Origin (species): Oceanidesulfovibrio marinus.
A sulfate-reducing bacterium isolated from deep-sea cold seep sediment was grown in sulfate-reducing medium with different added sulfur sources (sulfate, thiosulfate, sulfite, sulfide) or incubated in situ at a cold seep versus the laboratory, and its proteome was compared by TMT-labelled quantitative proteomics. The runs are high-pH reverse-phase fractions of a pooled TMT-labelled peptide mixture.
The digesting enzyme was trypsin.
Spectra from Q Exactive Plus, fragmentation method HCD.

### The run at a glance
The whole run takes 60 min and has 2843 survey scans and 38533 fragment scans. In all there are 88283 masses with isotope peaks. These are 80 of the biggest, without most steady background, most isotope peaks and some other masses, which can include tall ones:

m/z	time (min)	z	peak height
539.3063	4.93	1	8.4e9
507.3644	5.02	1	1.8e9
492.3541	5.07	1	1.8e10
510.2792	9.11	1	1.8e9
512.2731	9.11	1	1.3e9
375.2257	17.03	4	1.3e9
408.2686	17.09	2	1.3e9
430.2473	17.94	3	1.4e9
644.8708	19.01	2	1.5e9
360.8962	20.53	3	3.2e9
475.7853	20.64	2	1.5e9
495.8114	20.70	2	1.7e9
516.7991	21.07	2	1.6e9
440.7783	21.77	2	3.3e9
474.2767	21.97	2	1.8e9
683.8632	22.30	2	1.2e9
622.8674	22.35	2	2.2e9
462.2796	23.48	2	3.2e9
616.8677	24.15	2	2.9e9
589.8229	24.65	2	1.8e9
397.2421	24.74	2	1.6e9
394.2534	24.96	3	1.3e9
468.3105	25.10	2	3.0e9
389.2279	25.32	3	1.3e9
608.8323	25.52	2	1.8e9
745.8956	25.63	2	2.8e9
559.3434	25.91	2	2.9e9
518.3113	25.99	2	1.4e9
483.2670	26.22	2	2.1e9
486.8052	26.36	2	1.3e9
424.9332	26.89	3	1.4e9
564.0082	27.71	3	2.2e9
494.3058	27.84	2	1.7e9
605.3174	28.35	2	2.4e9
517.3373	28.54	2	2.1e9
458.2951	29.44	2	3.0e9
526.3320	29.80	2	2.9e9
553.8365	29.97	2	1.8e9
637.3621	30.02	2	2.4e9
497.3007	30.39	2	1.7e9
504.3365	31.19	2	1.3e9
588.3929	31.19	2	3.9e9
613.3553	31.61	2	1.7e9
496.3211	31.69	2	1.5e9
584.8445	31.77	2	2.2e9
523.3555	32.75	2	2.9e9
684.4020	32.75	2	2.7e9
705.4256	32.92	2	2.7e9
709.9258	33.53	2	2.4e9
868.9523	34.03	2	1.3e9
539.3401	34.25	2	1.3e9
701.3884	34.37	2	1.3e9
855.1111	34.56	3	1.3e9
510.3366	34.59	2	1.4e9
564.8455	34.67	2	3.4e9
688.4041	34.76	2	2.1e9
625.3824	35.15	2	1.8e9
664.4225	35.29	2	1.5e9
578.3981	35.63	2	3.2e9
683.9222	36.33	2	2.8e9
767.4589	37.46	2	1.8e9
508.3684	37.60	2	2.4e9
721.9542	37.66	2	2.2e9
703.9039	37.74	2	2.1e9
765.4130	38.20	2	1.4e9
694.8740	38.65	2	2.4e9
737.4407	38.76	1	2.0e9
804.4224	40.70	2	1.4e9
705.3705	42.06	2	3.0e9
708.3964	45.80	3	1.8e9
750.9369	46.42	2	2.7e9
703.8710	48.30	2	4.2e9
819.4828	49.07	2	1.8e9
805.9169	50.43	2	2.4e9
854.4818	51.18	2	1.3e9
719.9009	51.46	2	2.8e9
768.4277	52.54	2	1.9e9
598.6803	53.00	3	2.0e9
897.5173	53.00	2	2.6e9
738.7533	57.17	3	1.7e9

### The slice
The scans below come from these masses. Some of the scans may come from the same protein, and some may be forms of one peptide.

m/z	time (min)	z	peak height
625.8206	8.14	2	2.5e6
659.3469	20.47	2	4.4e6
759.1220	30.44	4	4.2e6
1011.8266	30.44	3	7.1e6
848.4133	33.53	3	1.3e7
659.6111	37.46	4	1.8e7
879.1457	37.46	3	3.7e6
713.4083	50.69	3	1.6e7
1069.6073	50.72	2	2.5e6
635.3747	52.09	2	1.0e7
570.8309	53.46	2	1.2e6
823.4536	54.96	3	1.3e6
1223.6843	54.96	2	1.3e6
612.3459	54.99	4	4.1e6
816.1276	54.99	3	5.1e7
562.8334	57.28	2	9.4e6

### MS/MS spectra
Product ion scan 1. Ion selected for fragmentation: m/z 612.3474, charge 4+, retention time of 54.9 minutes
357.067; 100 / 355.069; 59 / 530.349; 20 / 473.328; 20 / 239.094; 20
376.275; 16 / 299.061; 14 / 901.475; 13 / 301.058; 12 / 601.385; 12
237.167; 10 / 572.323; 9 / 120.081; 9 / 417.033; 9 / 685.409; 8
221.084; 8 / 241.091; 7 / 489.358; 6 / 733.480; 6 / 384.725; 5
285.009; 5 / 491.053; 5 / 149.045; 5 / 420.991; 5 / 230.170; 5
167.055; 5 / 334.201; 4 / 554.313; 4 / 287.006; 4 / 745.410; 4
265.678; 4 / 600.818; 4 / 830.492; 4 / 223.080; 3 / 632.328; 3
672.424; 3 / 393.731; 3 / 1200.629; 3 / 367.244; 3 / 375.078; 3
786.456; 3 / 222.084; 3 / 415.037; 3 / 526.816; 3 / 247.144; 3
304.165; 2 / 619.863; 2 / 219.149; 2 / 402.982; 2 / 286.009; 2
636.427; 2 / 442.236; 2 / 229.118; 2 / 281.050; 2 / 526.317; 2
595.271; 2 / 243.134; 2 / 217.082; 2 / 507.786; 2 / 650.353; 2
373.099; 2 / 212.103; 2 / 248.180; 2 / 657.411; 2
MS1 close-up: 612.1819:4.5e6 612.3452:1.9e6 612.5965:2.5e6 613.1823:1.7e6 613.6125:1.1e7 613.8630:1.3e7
Marked peaks: y1 +K[TMT6plex] (376.28); y2 +P (473.33); y2^2 (237.17); y3 +G (530.35); y3^2 (265.68); y4 +A (601.39); y5 +A (672.42); y7 +GT (830.49); b4 (572.32); b5 +L (685.41); b6 +T (786.46); b7 +D (901.48); b10 +LEG (1200.63); b4-H2O (554.31); a5 (657.41); internal GVF (304.17); imm(F) (120.08); intact tag (230.17)
Peptide candidates:
1) [TMT6plex]-TGPSLTDLEGVFVAGTAAGPK[TMT6plex] (prob. 99%)

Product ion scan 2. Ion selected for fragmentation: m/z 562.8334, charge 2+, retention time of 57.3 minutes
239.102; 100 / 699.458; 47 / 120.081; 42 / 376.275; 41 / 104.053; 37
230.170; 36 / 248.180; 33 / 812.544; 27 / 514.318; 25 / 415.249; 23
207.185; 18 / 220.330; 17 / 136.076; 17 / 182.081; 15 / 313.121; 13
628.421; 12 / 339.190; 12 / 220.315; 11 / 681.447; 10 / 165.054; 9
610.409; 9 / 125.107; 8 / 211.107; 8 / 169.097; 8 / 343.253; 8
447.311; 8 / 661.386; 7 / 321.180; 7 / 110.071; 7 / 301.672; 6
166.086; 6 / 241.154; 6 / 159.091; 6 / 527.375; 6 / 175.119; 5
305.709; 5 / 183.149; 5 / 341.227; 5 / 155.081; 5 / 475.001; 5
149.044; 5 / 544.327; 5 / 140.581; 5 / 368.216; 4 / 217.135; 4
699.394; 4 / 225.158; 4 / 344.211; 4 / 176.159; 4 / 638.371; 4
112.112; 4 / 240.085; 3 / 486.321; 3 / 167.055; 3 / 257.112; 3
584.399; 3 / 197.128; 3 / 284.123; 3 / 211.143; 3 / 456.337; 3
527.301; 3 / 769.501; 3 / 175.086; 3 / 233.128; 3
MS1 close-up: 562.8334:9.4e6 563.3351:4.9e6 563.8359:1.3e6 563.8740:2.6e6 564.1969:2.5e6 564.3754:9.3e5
Marked peaks: y1 +Y (182.08); y2 +M (313.12); b1 +[TMT6plex]-L (343.25); b2 +L (456.34); b3 +A (527.38); b4 +T (628.42); b5 +A (699.46); b6 +L (812.54); b4-H2O (610.41); b5-H2O (681.45); imm(M) (104.05); imm(Y) (136.08); intact tag (230.17)
Peptide candidates:
1) [TMT6plex]-LLATALMY (prob. 99%)

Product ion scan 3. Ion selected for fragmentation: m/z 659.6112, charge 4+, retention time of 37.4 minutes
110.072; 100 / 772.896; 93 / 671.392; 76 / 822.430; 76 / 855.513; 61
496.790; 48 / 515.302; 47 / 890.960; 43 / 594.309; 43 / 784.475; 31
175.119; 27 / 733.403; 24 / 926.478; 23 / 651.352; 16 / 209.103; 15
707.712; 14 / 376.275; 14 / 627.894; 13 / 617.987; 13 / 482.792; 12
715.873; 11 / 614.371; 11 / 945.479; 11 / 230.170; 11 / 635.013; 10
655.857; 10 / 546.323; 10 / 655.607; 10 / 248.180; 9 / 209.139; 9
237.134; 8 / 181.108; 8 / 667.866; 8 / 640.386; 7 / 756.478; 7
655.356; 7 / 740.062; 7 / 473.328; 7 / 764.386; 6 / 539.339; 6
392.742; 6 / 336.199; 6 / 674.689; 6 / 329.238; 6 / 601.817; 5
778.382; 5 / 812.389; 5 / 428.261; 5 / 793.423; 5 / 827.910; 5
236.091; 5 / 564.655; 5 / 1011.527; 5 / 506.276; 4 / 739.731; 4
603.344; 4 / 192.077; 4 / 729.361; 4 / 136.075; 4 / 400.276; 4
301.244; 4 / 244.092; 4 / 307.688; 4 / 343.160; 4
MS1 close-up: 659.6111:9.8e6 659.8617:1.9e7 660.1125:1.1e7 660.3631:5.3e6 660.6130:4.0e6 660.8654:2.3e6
Marked peaks: y1 +R (175.12); y4 +SMI (506.28); y6 +NL (733.40); y8 +PD (945.48); y10^2 +TR (601.82); y11^2 +V (651.35); y12^2 +E (715.87); y13^2 +N (772.90); y14^2 +V (822.43); y15^2 +H (890.96); y15^3 (594.31); y16^2 +A (926.48); y16^3 (617.99); y18^2 +GI (1011.53); y18^3 (674.69); y19^3 +V (707.71); b1 +[TMT6plex]-V (329.24); b2 +A (400.28); b3 +D (515.30); b4 +V (614.37); b5 +G (671.39); b6 +I (784.48); b7 +A (855.51); b8^2 +H (496.79); b9^2 +V (546.32); b10^2 +N (603.34); b11^2 +E (667.87); b16^3 (635.01); b19^3 +NLS (739.73); y13-NH3^2 (764.39); a1 (301.24); a6 (756.48); parent-NH3^4 (655.36); internal AH-CO (181.11); internal AH (209.10); internal HV-CO (209.14); internal HV (237.13); internal NE (244.09); internal VNE (343.16); imm(H) (110.07); intact tag (230.17); parent-NH3^4 iso1 (655.61); parent-NH3^4 iso2 (655.86); b19^3 iso1 (740.06)
Peptide candidates:
1) [TMT6plex]-VADVGIAHVNEVTRPDNLSMIR (prob. 99%)

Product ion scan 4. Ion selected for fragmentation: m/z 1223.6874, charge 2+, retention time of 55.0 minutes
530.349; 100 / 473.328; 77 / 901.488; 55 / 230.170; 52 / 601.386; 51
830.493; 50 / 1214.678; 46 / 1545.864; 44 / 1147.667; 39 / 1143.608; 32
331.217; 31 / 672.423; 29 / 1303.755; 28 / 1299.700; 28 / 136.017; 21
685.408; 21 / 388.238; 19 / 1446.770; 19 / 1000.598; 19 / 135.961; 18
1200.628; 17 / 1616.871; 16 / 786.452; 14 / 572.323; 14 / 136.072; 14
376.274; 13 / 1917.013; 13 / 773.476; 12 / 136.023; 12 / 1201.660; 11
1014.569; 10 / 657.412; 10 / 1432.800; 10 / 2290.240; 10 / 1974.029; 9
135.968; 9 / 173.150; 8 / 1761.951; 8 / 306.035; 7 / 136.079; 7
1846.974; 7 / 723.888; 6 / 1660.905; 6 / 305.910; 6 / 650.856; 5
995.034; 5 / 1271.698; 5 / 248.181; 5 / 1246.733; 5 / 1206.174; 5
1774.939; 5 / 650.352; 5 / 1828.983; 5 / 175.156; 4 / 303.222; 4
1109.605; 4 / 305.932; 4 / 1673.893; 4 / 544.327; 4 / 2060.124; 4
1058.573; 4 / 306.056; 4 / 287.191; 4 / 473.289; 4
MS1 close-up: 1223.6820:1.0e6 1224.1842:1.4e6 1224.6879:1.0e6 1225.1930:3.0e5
The same neutral mass as scan 1, at another charge and at about the same time. The peaks in common include scan 1's b7, b10, y1, y2, y3, y4, y5 and y7.
Marked peaks: y1 +K[TMT6plex] (376.27); y2 +P (473.33); y3 +G (530.35); y4 +A (601.39); y5 +A (672.42); y6 +T (773.48); y7 +G (830.49); y9 +VA (1000.60); y10 +F (1147.67); y11 +V (1246.73); y12 +G (1303.76); y13 +E (1432.80); y15 +DL (1660.91); y16 +T (1761.95); y20^2 (1058.57); b1 +[TMT6plex]-T (331.22); b2 +G (388.24); b4 +PS (572.32); b5 +L (685.41); b6 +T (786.45); b7 +D (901.49); b8 +L (1014.57); b9 +E (1143.61); b10 +G (1200.63); b11 +V (1299.70); b12 +F (1446.77); b14 +VA (1616.87); b15 +G (1673.89); b16 +T (1774.94); b18 +AA (1917.01); b19 +G (1974.03); a1 (303.22); a4 (544.33); a5 (657.41); a11 (1271.70); parent-H2O^2 (1214.68); intact tag (230.17)
Peptide candidates:
1) [TMT6plex]-TGPSLTDLEGVFVAGTAAGPK[TMT6plex] (prob. 99%)

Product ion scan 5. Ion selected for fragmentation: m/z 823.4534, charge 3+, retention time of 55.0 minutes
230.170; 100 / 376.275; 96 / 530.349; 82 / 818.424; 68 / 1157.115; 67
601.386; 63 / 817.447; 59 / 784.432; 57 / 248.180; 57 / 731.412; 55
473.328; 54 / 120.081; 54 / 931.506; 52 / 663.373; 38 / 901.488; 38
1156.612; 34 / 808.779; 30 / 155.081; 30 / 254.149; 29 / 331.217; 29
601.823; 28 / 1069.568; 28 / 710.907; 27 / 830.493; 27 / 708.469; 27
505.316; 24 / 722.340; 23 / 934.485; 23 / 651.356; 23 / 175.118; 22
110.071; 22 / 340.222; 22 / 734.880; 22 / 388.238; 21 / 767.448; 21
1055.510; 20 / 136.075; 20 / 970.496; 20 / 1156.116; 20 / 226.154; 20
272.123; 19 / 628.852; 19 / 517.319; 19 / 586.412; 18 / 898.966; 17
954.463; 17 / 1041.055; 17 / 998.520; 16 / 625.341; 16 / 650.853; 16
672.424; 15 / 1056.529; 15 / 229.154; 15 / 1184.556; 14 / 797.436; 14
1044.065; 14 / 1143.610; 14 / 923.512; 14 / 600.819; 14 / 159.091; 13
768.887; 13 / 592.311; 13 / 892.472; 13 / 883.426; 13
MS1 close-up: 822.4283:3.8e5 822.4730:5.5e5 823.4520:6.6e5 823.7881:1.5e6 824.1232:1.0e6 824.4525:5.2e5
Marked peaks: none made
Peptide candidates: no reliable match

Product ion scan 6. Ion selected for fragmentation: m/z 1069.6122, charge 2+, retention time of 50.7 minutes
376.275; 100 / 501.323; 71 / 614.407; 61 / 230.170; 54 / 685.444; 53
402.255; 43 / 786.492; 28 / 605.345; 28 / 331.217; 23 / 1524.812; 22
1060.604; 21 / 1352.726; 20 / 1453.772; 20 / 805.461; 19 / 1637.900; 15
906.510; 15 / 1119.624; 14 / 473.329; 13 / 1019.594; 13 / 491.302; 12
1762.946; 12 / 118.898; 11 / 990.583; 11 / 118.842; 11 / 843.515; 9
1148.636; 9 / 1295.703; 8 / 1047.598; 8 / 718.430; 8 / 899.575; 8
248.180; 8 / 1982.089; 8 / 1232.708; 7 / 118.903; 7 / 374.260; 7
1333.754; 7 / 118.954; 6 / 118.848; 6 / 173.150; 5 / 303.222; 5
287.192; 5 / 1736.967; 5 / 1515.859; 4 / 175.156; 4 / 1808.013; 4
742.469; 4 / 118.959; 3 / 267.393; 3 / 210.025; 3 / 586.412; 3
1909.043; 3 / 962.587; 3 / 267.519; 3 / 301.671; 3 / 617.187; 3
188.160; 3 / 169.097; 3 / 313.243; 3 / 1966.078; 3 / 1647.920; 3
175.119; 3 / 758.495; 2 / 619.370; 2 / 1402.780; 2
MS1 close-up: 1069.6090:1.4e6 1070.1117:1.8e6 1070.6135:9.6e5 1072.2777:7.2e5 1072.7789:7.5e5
Marked peaks: y1 +K[TMT6plex] (376.28); y2 +D (491.30); y3 +N (605.35); y4 +I (718.43); y5 +S (805.46); y6 +T (906.51); y7 +L (1019.59); y8 +E (1148.64); y9 +F (1295.70); y10 +G (1352.73); y11 +T (1453.77); y12 +A (1524.81); y13 +L (1637.90); y14 +V (1736.97); y15 +A (1808.01); b1 +[TMT6plex]-T (331.22); b2 +A (402.26); b3 +V (501.32); b4 +L (614.41); b5 +A (685.44); b6 +T (786.49); b7 +G (843.52); b8 +F (990.58); b9 +E (1119.62); b10 +L (1232.71); b11 +T (1333.75); b14 +SIN (1647.92); b15 +D (1762.95); b12-H2O (1402.78); b13-H2O (1515.86); a1 (303.22); a2 (374.26); a3 (473.33); a4 (586.41); a6 (758.50); a8 (962.59); parent-H2O^2 (1060.60); intact tag (230.17)
Peptide candidates:
1) [TMT6plex]-TAVLATGFELTSINDK[TMT6plex] (prob. 99%)

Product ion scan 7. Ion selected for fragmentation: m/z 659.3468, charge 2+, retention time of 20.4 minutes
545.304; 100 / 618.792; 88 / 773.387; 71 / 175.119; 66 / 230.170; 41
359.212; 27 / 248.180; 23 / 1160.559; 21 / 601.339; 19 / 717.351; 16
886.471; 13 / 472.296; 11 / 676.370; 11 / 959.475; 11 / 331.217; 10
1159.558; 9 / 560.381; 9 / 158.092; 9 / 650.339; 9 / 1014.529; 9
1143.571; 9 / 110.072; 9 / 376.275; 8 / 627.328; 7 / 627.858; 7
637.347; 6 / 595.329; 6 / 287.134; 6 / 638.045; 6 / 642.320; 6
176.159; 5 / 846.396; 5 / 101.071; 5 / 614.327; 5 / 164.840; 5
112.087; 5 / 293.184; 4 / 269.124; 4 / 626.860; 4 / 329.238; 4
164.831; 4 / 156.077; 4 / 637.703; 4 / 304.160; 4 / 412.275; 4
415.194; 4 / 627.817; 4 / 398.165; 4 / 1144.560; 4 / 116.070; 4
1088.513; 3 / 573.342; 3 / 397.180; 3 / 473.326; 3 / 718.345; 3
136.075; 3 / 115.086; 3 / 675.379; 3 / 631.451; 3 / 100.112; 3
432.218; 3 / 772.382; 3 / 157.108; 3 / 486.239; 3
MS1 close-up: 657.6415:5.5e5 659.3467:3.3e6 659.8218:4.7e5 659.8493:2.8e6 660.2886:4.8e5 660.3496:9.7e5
Marked peaks: y1 +R (175.12); y6 (717.35); y7 +E (846.40); y8 +L (959.48); b1 +[TMT6plex]-E (359.21); b2 +L (472.30); b3 +E (601.34); b8 (1143.57); y1-H2O (157.11); y1-NH3 (158.09); a1 (331.22); a3 (573.34); parent-H2O^2 (650.34); imm(Q) (101.07); imm(R-NH3) (112.09); intact tag (230.17)
Peptide candidates:
1) [TMT6plex]-ELEQAIDDR (prob. 40%)
2) anything else (prob. 60%)

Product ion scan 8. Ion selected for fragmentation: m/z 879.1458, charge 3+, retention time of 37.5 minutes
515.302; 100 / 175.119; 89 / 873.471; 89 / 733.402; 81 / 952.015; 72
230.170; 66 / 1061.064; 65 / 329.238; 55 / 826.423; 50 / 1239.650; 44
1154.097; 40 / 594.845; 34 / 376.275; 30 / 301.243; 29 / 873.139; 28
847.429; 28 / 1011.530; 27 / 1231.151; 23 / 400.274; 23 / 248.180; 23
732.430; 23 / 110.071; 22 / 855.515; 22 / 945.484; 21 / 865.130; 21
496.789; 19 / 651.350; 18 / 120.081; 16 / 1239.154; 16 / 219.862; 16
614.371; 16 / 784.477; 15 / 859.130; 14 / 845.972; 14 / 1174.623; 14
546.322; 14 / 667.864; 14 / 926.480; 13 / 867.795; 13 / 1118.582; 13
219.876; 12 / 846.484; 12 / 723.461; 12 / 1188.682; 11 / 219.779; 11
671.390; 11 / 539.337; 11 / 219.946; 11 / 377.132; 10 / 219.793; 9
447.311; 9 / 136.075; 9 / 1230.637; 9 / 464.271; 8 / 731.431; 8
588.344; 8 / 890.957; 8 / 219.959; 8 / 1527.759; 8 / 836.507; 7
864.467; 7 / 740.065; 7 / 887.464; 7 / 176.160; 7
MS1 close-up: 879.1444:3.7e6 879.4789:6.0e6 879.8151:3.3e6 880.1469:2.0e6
The same neutral mass as scan 3, in a different charge state and at about the same time. Recurring here: that scan's b11^2, y1, y6, y8, y11^2, y15^2, y16^2 and y18^2.
Marked peaks: y1 +R (175.12); y6 (733.40); y8 +PD (945.48); y11^2 +VTR (651.35); y15^2 (890.96); y16^2 +A (926.48); y18^2 +GI (1011.53); y19^2 +V (1061.06); y20^2 +D (1118.58); y21^2 +A (1154.10); b1 +[TMT6plex]-V (329.24); b2 +A (400.27); b3 +D (515.30); b4 +V (614.37); b5 +G (671.39); b6 +I (784.48); b7 +A (855.52); b8^2 +H (496.79); b9^2 +V (546.32); b11^2 +NE (667.86); b14^2 +VTR (845.97); b16^2 +PD (952.02); b20^2 (1174.62); b21^2 +I (1231.15); y13-NH3 (1527.76); a1 (301.24); parent-H2O^3 (873.14); parent-NH3^3 (873.47); imm(H) (110.07); intact tag (230.17)
Peptide candidates:
1) [TMT6plex]-VADVGIAHVNEVTRPDNLSMIR (prob. 99%)

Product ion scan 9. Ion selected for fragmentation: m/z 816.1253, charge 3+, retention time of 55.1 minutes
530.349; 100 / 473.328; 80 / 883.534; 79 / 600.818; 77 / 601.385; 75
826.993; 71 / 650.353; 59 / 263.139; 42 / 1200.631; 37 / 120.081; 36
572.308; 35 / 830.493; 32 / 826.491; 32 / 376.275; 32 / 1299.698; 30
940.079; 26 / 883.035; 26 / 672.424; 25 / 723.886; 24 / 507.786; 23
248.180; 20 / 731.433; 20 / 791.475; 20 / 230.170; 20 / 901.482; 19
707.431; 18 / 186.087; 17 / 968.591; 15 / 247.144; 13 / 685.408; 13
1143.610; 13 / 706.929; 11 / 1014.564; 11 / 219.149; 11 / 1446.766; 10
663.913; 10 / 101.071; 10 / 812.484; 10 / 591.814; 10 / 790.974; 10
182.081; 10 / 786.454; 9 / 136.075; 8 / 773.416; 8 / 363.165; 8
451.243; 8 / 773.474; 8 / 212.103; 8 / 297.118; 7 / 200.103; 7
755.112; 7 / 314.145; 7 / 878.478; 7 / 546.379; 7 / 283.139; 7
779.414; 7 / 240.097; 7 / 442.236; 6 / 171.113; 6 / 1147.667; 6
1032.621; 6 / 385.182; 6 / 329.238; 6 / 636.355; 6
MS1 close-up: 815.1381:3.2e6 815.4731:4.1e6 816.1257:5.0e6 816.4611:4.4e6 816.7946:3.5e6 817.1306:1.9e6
Same neutral mass as scan 4, in a different charge state and at about the same time. Shared peaks include scan 4's y1, y2, y3, y4, y5, y6, y7 and y10.
Marked peaks: y1 +K[TMT6plex] (376.28); y2 +P (473.33); y3 +G (530.35); y4 +A (601.39); y5 +A (672.42); y6 +T (773.47); y7 +G (830.49); y10 +FVA (1147.67); b5 (685.41); b6 +T (786.45); b7 +D (901.48); b8 +L (1014.56); b9 +E (1143.61); b10 +G (1200.63); b11 +V (1299.70); b12 +F (1446.77); y7-H2O (812.48); internal VA (171.11); internal AAG (200.10); internal VF-CO (219.15); internal VF (247.14); imm(F) (120.08); intact tag (230.17)
Peptide candidates:
1) [TMT6plex]-TGPSLTDLEGVFVAGTAAGPK[TMT6plex] (prob. 99%)

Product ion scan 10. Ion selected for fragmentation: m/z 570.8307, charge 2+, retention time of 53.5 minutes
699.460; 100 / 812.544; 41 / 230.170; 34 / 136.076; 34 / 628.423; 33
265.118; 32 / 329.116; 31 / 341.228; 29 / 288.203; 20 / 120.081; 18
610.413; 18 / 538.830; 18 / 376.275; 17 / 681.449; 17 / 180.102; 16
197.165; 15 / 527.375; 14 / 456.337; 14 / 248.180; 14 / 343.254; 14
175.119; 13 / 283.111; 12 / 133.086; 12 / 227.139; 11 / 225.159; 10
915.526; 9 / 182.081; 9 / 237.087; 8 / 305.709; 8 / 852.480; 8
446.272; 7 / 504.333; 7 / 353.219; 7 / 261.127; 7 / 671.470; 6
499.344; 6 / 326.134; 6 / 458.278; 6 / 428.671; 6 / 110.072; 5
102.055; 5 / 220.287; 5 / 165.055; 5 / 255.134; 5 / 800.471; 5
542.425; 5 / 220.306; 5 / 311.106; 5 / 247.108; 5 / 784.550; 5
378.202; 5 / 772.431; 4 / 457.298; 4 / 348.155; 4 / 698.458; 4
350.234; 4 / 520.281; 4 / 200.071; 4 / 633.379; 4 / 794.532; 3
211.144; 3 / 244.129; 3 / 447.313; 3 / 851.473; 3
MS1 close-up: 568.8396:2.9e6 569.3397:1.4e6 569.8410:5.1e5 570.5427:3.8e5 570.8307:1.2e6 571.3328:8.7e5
Against scan 2, the neutral mass is about 15.99 Da heavier. Shared peaks include scan 2's b1, b2, b3, b4, b5, b6 and y1. Shifted by that mass: scan 2's y2 to 329.12.
Marked peaks: y1 +Y (182.08); y2 +M[Oxidation] (329.12); b1 +[TMT6plex]-L (343.25); b2 +L (456.34); b3 +A (527.38); b4 +T (628.42); b5 +A (699.46); b6 +L (812.54); y2-CH4SO (265.12); y2-H2O (311.11); y3-CH4SO (378.20); b4-H2O (610.41); b5-H2O (681.45); b6-H2O (794.53); a5 (671.47); a6 (784.55); parent-CH4SO^2 (538.83); internal ATA (244.13); internal LM[Oxidation] (261.13); imm(Y) (136.08); intact tag (230.17)
Peptide candidates:
1) [TMT6plex]-LLATALM[Oxidation]Y (prob. 99%)

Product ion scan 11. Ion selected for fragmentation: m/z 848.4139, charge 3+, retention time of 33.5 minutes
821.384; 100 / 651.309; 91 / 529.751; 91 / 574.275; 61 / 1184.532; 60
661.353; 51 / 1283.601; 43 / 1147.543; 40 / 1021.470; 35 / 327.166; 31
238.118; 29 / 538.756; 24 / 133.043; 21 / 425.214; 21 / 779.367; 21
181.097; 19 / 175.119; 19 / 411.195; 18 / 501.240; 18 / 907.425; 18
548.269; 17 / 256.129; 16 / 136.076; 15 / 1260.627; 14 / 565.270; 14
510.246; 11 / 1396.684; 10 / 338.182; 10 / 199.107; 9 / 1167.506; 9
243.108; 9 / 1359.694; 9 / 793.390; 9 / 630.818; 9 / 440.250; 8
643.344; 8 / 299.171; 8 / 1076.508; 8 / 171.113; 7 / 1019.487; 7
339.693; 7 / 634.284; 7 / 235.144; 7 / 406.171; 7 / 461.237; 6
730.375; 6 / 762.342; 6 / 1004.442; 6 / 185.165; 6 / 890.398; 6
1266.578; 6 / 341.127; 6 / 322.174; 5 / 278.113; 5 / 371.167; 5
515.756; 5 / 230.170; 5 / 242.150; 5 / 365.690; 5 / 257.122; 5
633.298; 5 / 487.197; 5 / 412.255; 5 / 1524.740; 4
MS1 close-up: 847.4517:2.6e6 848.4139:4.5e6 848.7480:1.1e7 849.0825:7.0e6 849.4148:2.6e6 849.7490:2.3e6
Marked peaks: y1 +R (175.12); y2 +Y (338.18); y3 +S (425.21); y5 +PE (651.31); y6 +Q (779.37); y7 +Q (907.43); y8 +N (1021.47); y9 +Y (1184.53); y10 +V (1283.60); y11 +I (1396.68); y13 +GA (1524.74); b2 +[TMT6plex]-C[Carbamidomethyl]A (461.24); b3 +S (548.27); b4 +I (661.35); b5 +C[Carbamidomethyl] (821.38); b7 +PT (1019.49); b8 +G (1076.51); b9 +A (1147.54); b10 +I (1260.63); b11 +V (1359.69); y5-H2O (633.30); y5-NH3 (634.28); y6-NH3 (762.34); y7-NH3 (890.40); y8-NH3 (1004.44); y9-NH3 (1167.51); y10-NH3 (1266.58); b4-H2O (643.34); a5 (793.39); internal PT-CO (171.11); internal PT-H2O (181.10); internal PT (199.11); internal PTG-H2O (238.12); internal GAI (242.15); internal NQ (243.11); internal PTG (256.13); internal QQ (257.12); internal YN (278.11); internal PTGA (327.17); internal NQQ (371.17); internal YNQ (406.17); internal PTGAI (440.25); imm(C(cam)) (133.04); imm(Y) (136.08); intact tag (230.17)
Peptide candidates:
1) [TMT6plex]-C[Carbamidomethyl]ASIC[Carbamidomethyl]PTGAIVYNQQPESYR (prob. 99%)

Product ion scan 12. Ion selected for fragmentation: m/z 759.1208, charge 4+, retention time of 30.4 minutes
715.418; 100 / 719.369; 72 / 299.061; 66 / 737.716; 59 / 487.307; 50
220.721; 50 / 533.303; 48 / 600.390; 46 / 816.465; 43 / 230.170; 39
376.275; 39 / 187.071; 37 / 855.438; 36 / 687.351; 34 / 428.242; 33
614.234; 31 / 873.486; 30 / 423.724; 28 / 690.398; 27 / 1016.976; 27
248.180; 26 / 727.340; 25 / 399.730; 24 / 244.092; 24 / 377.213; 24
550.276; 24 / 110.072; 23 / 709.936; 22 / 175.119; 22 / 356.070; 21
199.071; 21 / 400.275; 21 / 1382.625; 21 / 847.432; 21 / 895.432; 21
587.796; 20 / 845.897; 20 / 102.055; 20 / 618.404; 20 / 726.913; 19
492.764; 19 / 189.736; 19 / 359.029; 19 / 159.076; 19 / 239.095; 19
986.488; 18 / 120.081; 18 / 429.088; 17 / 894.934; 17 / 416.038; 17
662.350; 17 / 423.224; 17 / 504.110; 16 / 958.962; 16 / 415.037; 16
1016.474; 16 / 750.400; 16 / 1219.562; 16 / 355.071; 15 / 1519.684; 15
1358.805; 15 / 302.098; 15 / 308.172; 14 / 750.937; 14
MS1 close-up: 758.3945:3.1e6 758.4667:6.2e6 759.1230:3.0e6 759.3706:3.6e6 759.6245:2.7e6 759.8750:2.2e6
Marked peaks: y1 +R (175.12); y3 +TT (377.21); y5 +GV (533.30); y6 +E (662.35); y7 +G (719.37); y8 +Q (847.43); y11 +EDQ (1219.56); y12 +Y (1382.63); y13 +H (1519.68); y16^2 +VAV (894.93); y18^2 +GA (958.96); y19^2 +D (1016.47); b2 +[TMT6plex]-VA (400.28); b3 +S (487.31); b4 +L (600.39); b5 +D (715.42); b6 +T (816.47); b7 +G (873.49); internal DGA (244.09); internal GED (302.10); internal AVH (308.17); imm(E) (102.06); imm(H) (110.07); intact tag (230.17); y16^2 iso1 (895.43); y19^2 iso1 (1016.98)
Peptide candidates:
1) [TMT6plex]-VASLDTGEDGAVAVHYEDQQGEGVTTR (prob. 99%)

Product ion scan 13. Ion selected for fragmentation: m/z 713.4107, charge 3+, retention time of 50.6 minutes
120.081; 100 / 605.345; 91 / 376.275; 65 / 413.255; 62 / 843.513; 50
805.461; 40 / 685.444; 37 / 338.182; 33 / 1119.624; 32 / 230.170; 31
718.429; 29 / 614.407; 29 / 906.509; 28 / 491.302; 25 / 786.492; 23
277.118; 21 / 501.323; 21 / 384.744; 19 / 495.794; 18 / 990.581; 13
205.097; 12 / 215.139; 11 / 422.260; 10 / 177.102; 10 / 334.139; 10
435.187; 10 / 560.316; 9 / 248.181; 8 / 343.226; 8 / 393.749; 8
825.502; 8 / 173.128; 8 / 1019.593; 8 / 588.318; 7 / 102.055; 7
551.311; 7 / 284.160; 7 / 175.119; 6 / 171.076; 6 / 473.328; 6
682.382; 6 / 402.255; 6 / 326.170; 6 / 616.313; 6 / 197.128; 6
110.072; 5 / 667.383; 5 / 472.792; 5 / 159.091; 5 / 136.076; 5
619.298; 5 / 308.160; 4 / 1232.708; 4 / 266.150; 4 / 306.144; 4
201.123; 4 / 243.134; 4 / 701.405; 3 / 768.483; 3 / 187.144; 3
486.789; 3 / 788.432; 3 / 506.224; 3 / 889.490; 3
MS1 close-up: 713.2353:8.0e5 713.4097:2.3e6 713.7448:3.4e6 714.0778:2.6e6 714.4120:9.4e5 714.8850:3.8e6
Same neutral mass as scan 6, in a different charge state and at about the same time. Shared peaks include scan 6's b10, y1, y2, y3, y4, y5, y6 and y7.
Marked peaks: y1 +K[TMT6plex] (376.28); y2 +D (491.30); y3 +N (605.35); y4 +I (718.43); y5 +S (805.46); y6 +T (906.51); y7 +L (1019.59); b2 +[TMT6plex]-TA (402.26); b3 +V (501.32); b4 +L (614.41); b5 +A (685.44); b6 +T (786.49); b7 +G (843.51); b8 +F (990.58); b9 +E (1119.62); b10 +L (1232.71); y3-NH3 (588.32); y4-NH3 (701.41); y5-NH3 (788.43); y6-NH3 (889.49); b6-H2O (768.48); b7-H2O (825.50); a3 (473.33); internal SI-CO (173.13); internal GF-CO (177.10); internal LT-CO (187.14); internal LT-H2O (197.13); internal SI (201.12); internal GF (205.10); internal LT (215.14); internal EL (243.13); internal FE (277.12); internal TGF (306.14); internal GFE (334.14); internal TGFE (435.19); imm(E) (102.06); imm(F) (120.08); intact tag (230.17)
Peptide candidates:
1) [TMT6plex]-TAVLATGFELTSINDK[TMT6plex] (prob. 99%)

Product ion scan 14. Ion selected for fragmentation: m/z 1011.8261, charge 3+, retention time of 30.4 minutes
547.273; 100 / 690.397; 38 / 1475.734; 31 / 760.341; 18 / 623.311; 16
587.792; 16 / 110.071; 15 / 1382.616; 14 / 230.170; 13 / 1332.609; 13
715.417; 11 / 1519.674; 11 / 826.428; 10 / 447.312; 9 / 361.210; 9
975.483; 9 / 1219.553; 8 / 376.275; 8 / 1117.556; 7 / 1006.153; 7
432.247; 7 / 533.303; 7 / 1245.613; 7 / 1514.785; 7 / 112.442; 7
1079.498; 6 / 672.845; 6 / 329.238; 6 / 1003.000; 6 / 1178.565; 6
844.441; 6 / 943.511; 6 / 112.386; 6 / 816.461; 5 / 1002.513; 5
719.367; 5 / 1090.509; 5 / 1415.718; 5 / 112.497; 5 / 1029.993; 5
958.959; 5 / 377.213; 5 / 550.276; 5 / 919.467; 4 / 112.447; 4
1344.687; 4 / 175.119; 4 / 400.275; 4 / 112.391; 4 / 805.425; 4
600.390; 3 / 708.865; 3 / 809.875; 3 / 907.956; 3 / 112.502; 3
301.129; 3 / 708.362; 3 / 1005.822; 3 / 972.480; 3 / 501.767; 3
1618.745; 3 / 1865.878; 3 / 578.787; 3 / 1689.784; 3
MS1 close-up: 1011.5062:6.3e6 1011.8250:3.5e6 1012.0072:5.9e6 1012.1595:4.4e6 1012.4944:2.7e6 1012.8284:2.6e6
Same neutral mass as scan 12, at another charge and at about the same time. Shared peaks include scan 12's y1, y3, y5, y7, y11, y12, y13 and y18^2.
Marked peaks: y1 +R (175.12); y3 +TT (377.21); y5 +GV (533.30); y7 +GE (719.37); y9 +QQ (975.48); y10 +D (1090.51); y11 +E (1219.55); y12 +Y (1382.62); y13 +H (1519.67); y13^2 (760.34); y14 +V (1618.75); y14^2 (809.88); y15 +A (1689.78); y18^2 +GAV (958.96); b1 +[TMT6plex]-V (329.24); b2 +A (400.28); b4 +SL (600.39); b5 +D (715.42); b6 +T (816.46); b9 +GED (1117.56); b11 +GA (1245.61); b12 +V (1344.69); b13 +A (1415.72); b14 +V (1514.79); b15^2 +H (826.43); b16^2 +Y (907.96); b17^2 +E (972.48); b18^2 +D (1029.99); parent-H2O^3 (1005.82); parent-NH3^3 (1006.15); imm(H) (110.07); intact tag (230.17)
Peptide candidates:
1) [TMT6plex]-VASLDTGEDGAVAVHYEDQQGEGVTTR (prob. 99%)

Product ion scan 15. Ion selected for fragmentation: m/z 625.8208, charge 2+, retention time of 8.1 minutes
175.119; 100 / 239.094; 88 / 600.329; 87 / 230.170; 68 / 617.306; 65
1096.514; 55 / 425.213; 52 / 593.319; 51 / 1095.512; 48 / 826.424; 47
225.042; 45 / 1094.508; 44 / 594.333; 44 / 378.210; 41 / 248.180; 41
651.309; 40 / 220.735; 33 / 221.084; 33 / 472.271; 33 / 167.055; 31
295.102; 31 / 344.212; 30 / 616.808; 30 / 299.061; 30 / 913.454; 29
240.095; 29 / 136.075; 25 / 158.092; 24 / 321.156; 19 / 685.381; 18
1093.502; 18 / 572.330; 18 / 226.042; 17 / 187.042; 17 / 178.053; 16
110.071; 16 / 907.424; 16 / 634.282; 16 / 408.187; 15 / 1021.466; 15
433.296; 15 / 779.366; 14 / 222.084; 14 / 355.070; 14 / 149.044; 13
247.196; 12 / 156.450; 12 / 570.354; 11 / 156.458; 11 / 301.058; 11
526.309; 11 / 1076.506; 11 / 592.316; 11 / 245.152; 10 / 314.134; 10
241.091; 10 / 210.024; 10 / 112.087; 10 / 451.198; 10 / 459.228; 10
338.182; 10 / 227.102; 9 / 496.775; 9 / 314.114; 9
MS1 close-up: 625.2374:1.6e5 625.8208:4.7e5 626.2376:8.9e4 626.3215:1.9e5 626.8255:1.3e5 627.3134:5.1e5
Relative to scan 11, the neutral mass is about 1292.59 Da lighter. Shared peaks include that scan's y1, y2, y3, y5, y6 and y7.
Marked peaks: y1 +R (175.12); y2 +Y (338.18); y3 +S (425.21); y5 +PE (651.31); y6 +Q (779.37); y7 +Q (907.42); b1 +[TMT6plex]-N (344.21); b2 +Q (472.27); b3 +Q (600.33); b5 +PE (826.42); b6 +S (913.45); y1-NH3 (158.09); y2-NH3 (321.16); y3-NH3 (408.19); y5-NH3 (634.28); a3 (572.33); parent-H2O^2 (616.81); parent-NH3^2 (617.31); internal PES (314.13); imm(R-NH3) (112.09); imm(Y) (136.08); intact tag (230.17)
Peptide candidates:
1) [TMT6plex]-NQQPESYR (prob. 99%)

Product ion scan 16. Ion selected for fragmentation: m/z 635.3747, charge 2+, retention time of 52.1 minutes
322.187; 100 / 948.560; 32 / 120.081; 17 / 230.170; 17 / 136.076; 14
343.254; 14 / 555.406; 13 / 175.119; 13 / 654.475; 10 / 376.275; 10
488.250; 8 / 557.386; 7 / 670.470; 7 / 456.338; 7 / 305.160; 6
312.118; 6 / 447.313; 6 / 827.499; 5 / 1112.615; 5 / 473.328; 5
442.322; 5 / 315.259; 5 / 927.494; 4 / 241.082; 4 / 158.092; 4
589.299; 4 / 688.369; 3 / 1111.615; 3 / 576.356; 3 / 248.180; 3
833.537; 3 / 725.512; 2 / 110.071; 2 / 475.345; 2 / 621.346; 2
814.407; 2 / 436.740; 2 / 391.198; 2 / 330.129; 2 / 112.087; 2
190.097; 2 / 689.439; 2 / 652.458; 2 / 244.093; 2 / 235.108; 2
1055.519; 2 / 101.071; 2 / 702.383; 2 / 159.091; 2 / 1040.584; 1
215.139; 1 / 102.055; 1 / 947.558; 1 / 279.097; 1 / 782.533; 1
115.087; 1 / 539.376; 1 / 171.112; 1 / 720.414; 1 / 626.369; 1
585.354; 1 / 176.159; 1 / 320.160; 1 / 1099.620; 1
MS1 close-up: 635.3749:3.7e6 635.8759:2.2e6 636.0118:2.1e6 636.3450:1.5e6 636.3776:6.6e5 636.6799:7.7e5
Marked peaks: y1 +R (175.12); y2 +F (322.19); y6 (814.41); y7 +L (927.49); b1 +[TMT6plex]-L (343.25); b2 +L (456.34); b3 +T (557.39); b4 +L (670.47); b5 +Y (833.54); b6 +D (948.56); y1-NH3 (158.09); y2-NH3 (305.16); b3-H2O (539.38); b4-H2O (652.46); a1 (315.26); parent-H2O^2 (626.37); internal LT (215.14); internal YD (279.10); imm(R-NH3) (112.09); imm(F) (120.08); imm(Y) (136.08); intact tag (230.17)
Peptide candidates:
1) [TMT6plex]-LLTLYDFR (prob. 99%)

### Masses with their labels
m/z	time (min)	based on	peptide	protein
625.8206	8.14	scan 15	[TMT6plex]-NQQPESYR	CoB--CoM heterodisulfide reductase iron-sulfur subunit A family protein (A0A6P1ZHA7)
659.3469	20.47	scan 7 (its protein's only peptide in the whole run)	[TMT6plex]-ELEQAIDDR (only a guess)	budA, if the peptide is right (rests on one peptide)
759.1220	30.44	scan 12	[TMT6plex]-VASLDTGEDGAVAVHYEDQQGEGVTTR	CoB--CoM heterodisulfide reductase iron-sulfur subunit A family protein (A0A6P1ZHA7)
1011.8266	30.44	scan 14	[TMT6plex]-VASLDTGEDGAVAVHYEDQQGEGVTTR	CoB--CoM heterodisulfide reductase iron-sulfur subunit A family protein (A0A6P1ZHA7)
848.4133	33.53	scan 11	[TMT6plex]-C[Carbamidomethyl]ASIC[Carbamidomethyl]PTGAIVYNQQPESYR	CoB--CoM heterodisulfide reductase iron-sulfur subunit A family protein (A0A6P1ZHA7)
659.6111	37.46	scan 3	[TMT6plex]-VADVGIAHVNEVTRPDNLSMIR	Phosphoesterase (A0A6P1ZMM7)
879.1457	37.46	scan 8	[TMT6plex]-VADVGIAHVNEVTRPDNLSMIR	Phosphoesterase (A0A6P1ZMM7)
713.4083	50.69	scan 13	[TMT6plex]-TAVLATGFELTSINDK[TMT6plex]	CoB--CoM heterodisulfide reductase iron-sulfur subunit A family protein (A0A6P1ZHA7)
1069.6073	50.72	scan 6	[TMT6plex]-TAVLATGFELTSINDK[TMT6plex]	CoB--CoM heterodisulfide reductase iron-sulfur subunit A family protein (A0A6P1ZHA7)
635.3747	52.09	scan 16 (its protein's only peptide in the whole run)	[TMT6plex]-LLTLYDFR	obg (rests on one peptide)
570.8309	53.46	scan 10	[TMT6plex]-LLATALM[Oxidation]Y	Phosphoesterase (A0A6P1ZMM7)
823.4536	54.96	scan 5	unassigned	-
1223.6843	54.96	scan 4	[TMT6plex]-TGPSLTDLEGVFVAGTAAGPK[TMT6plex]	CoB--CoM heterodisulfide reductase iron-sulfur subunit A family protein (A0A6P1ZHA7)
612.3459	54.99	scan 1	[TMT6plex]-TGPSLTDLEGVFVAGTAAGPK[TMT6plex]	CoB--CoM heterodisulfide reductase iron-sulfur subunit A family protein (A0A6P1ZHA7)
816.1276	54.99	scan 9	[TMT6plex]-TGPSLTDLEGVFVAGTAAGPK[TMT6plex]	CoB--CoM heterodisulfide reductase iron-sulfur subunit A family protein (A0A6P1ZHA7)
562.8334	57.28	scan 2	[TMT6plex]-LLATALMY	Phosphoesterase (A0A6P1ZMM7)

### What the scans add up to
- Scans 1, 4, 6, 9, 11, 12, 13, 14 and 15: 5 peptides of CoB--CoM heterodisulfide reductase iron-sulfur subunit A family protein (DQK91_16370, A0A6P1ZHA7). These scans cover residues 164-183, 188-203, 320-346 and 384-404 of its 454 residues.
- Scans 2, 3, 8 and 10: 2 peptides of Phosphoesterase (DQK91_03135, A0A6P1ZMM7). These scans cover residues 49-70 and 155-162 of its 326 residues.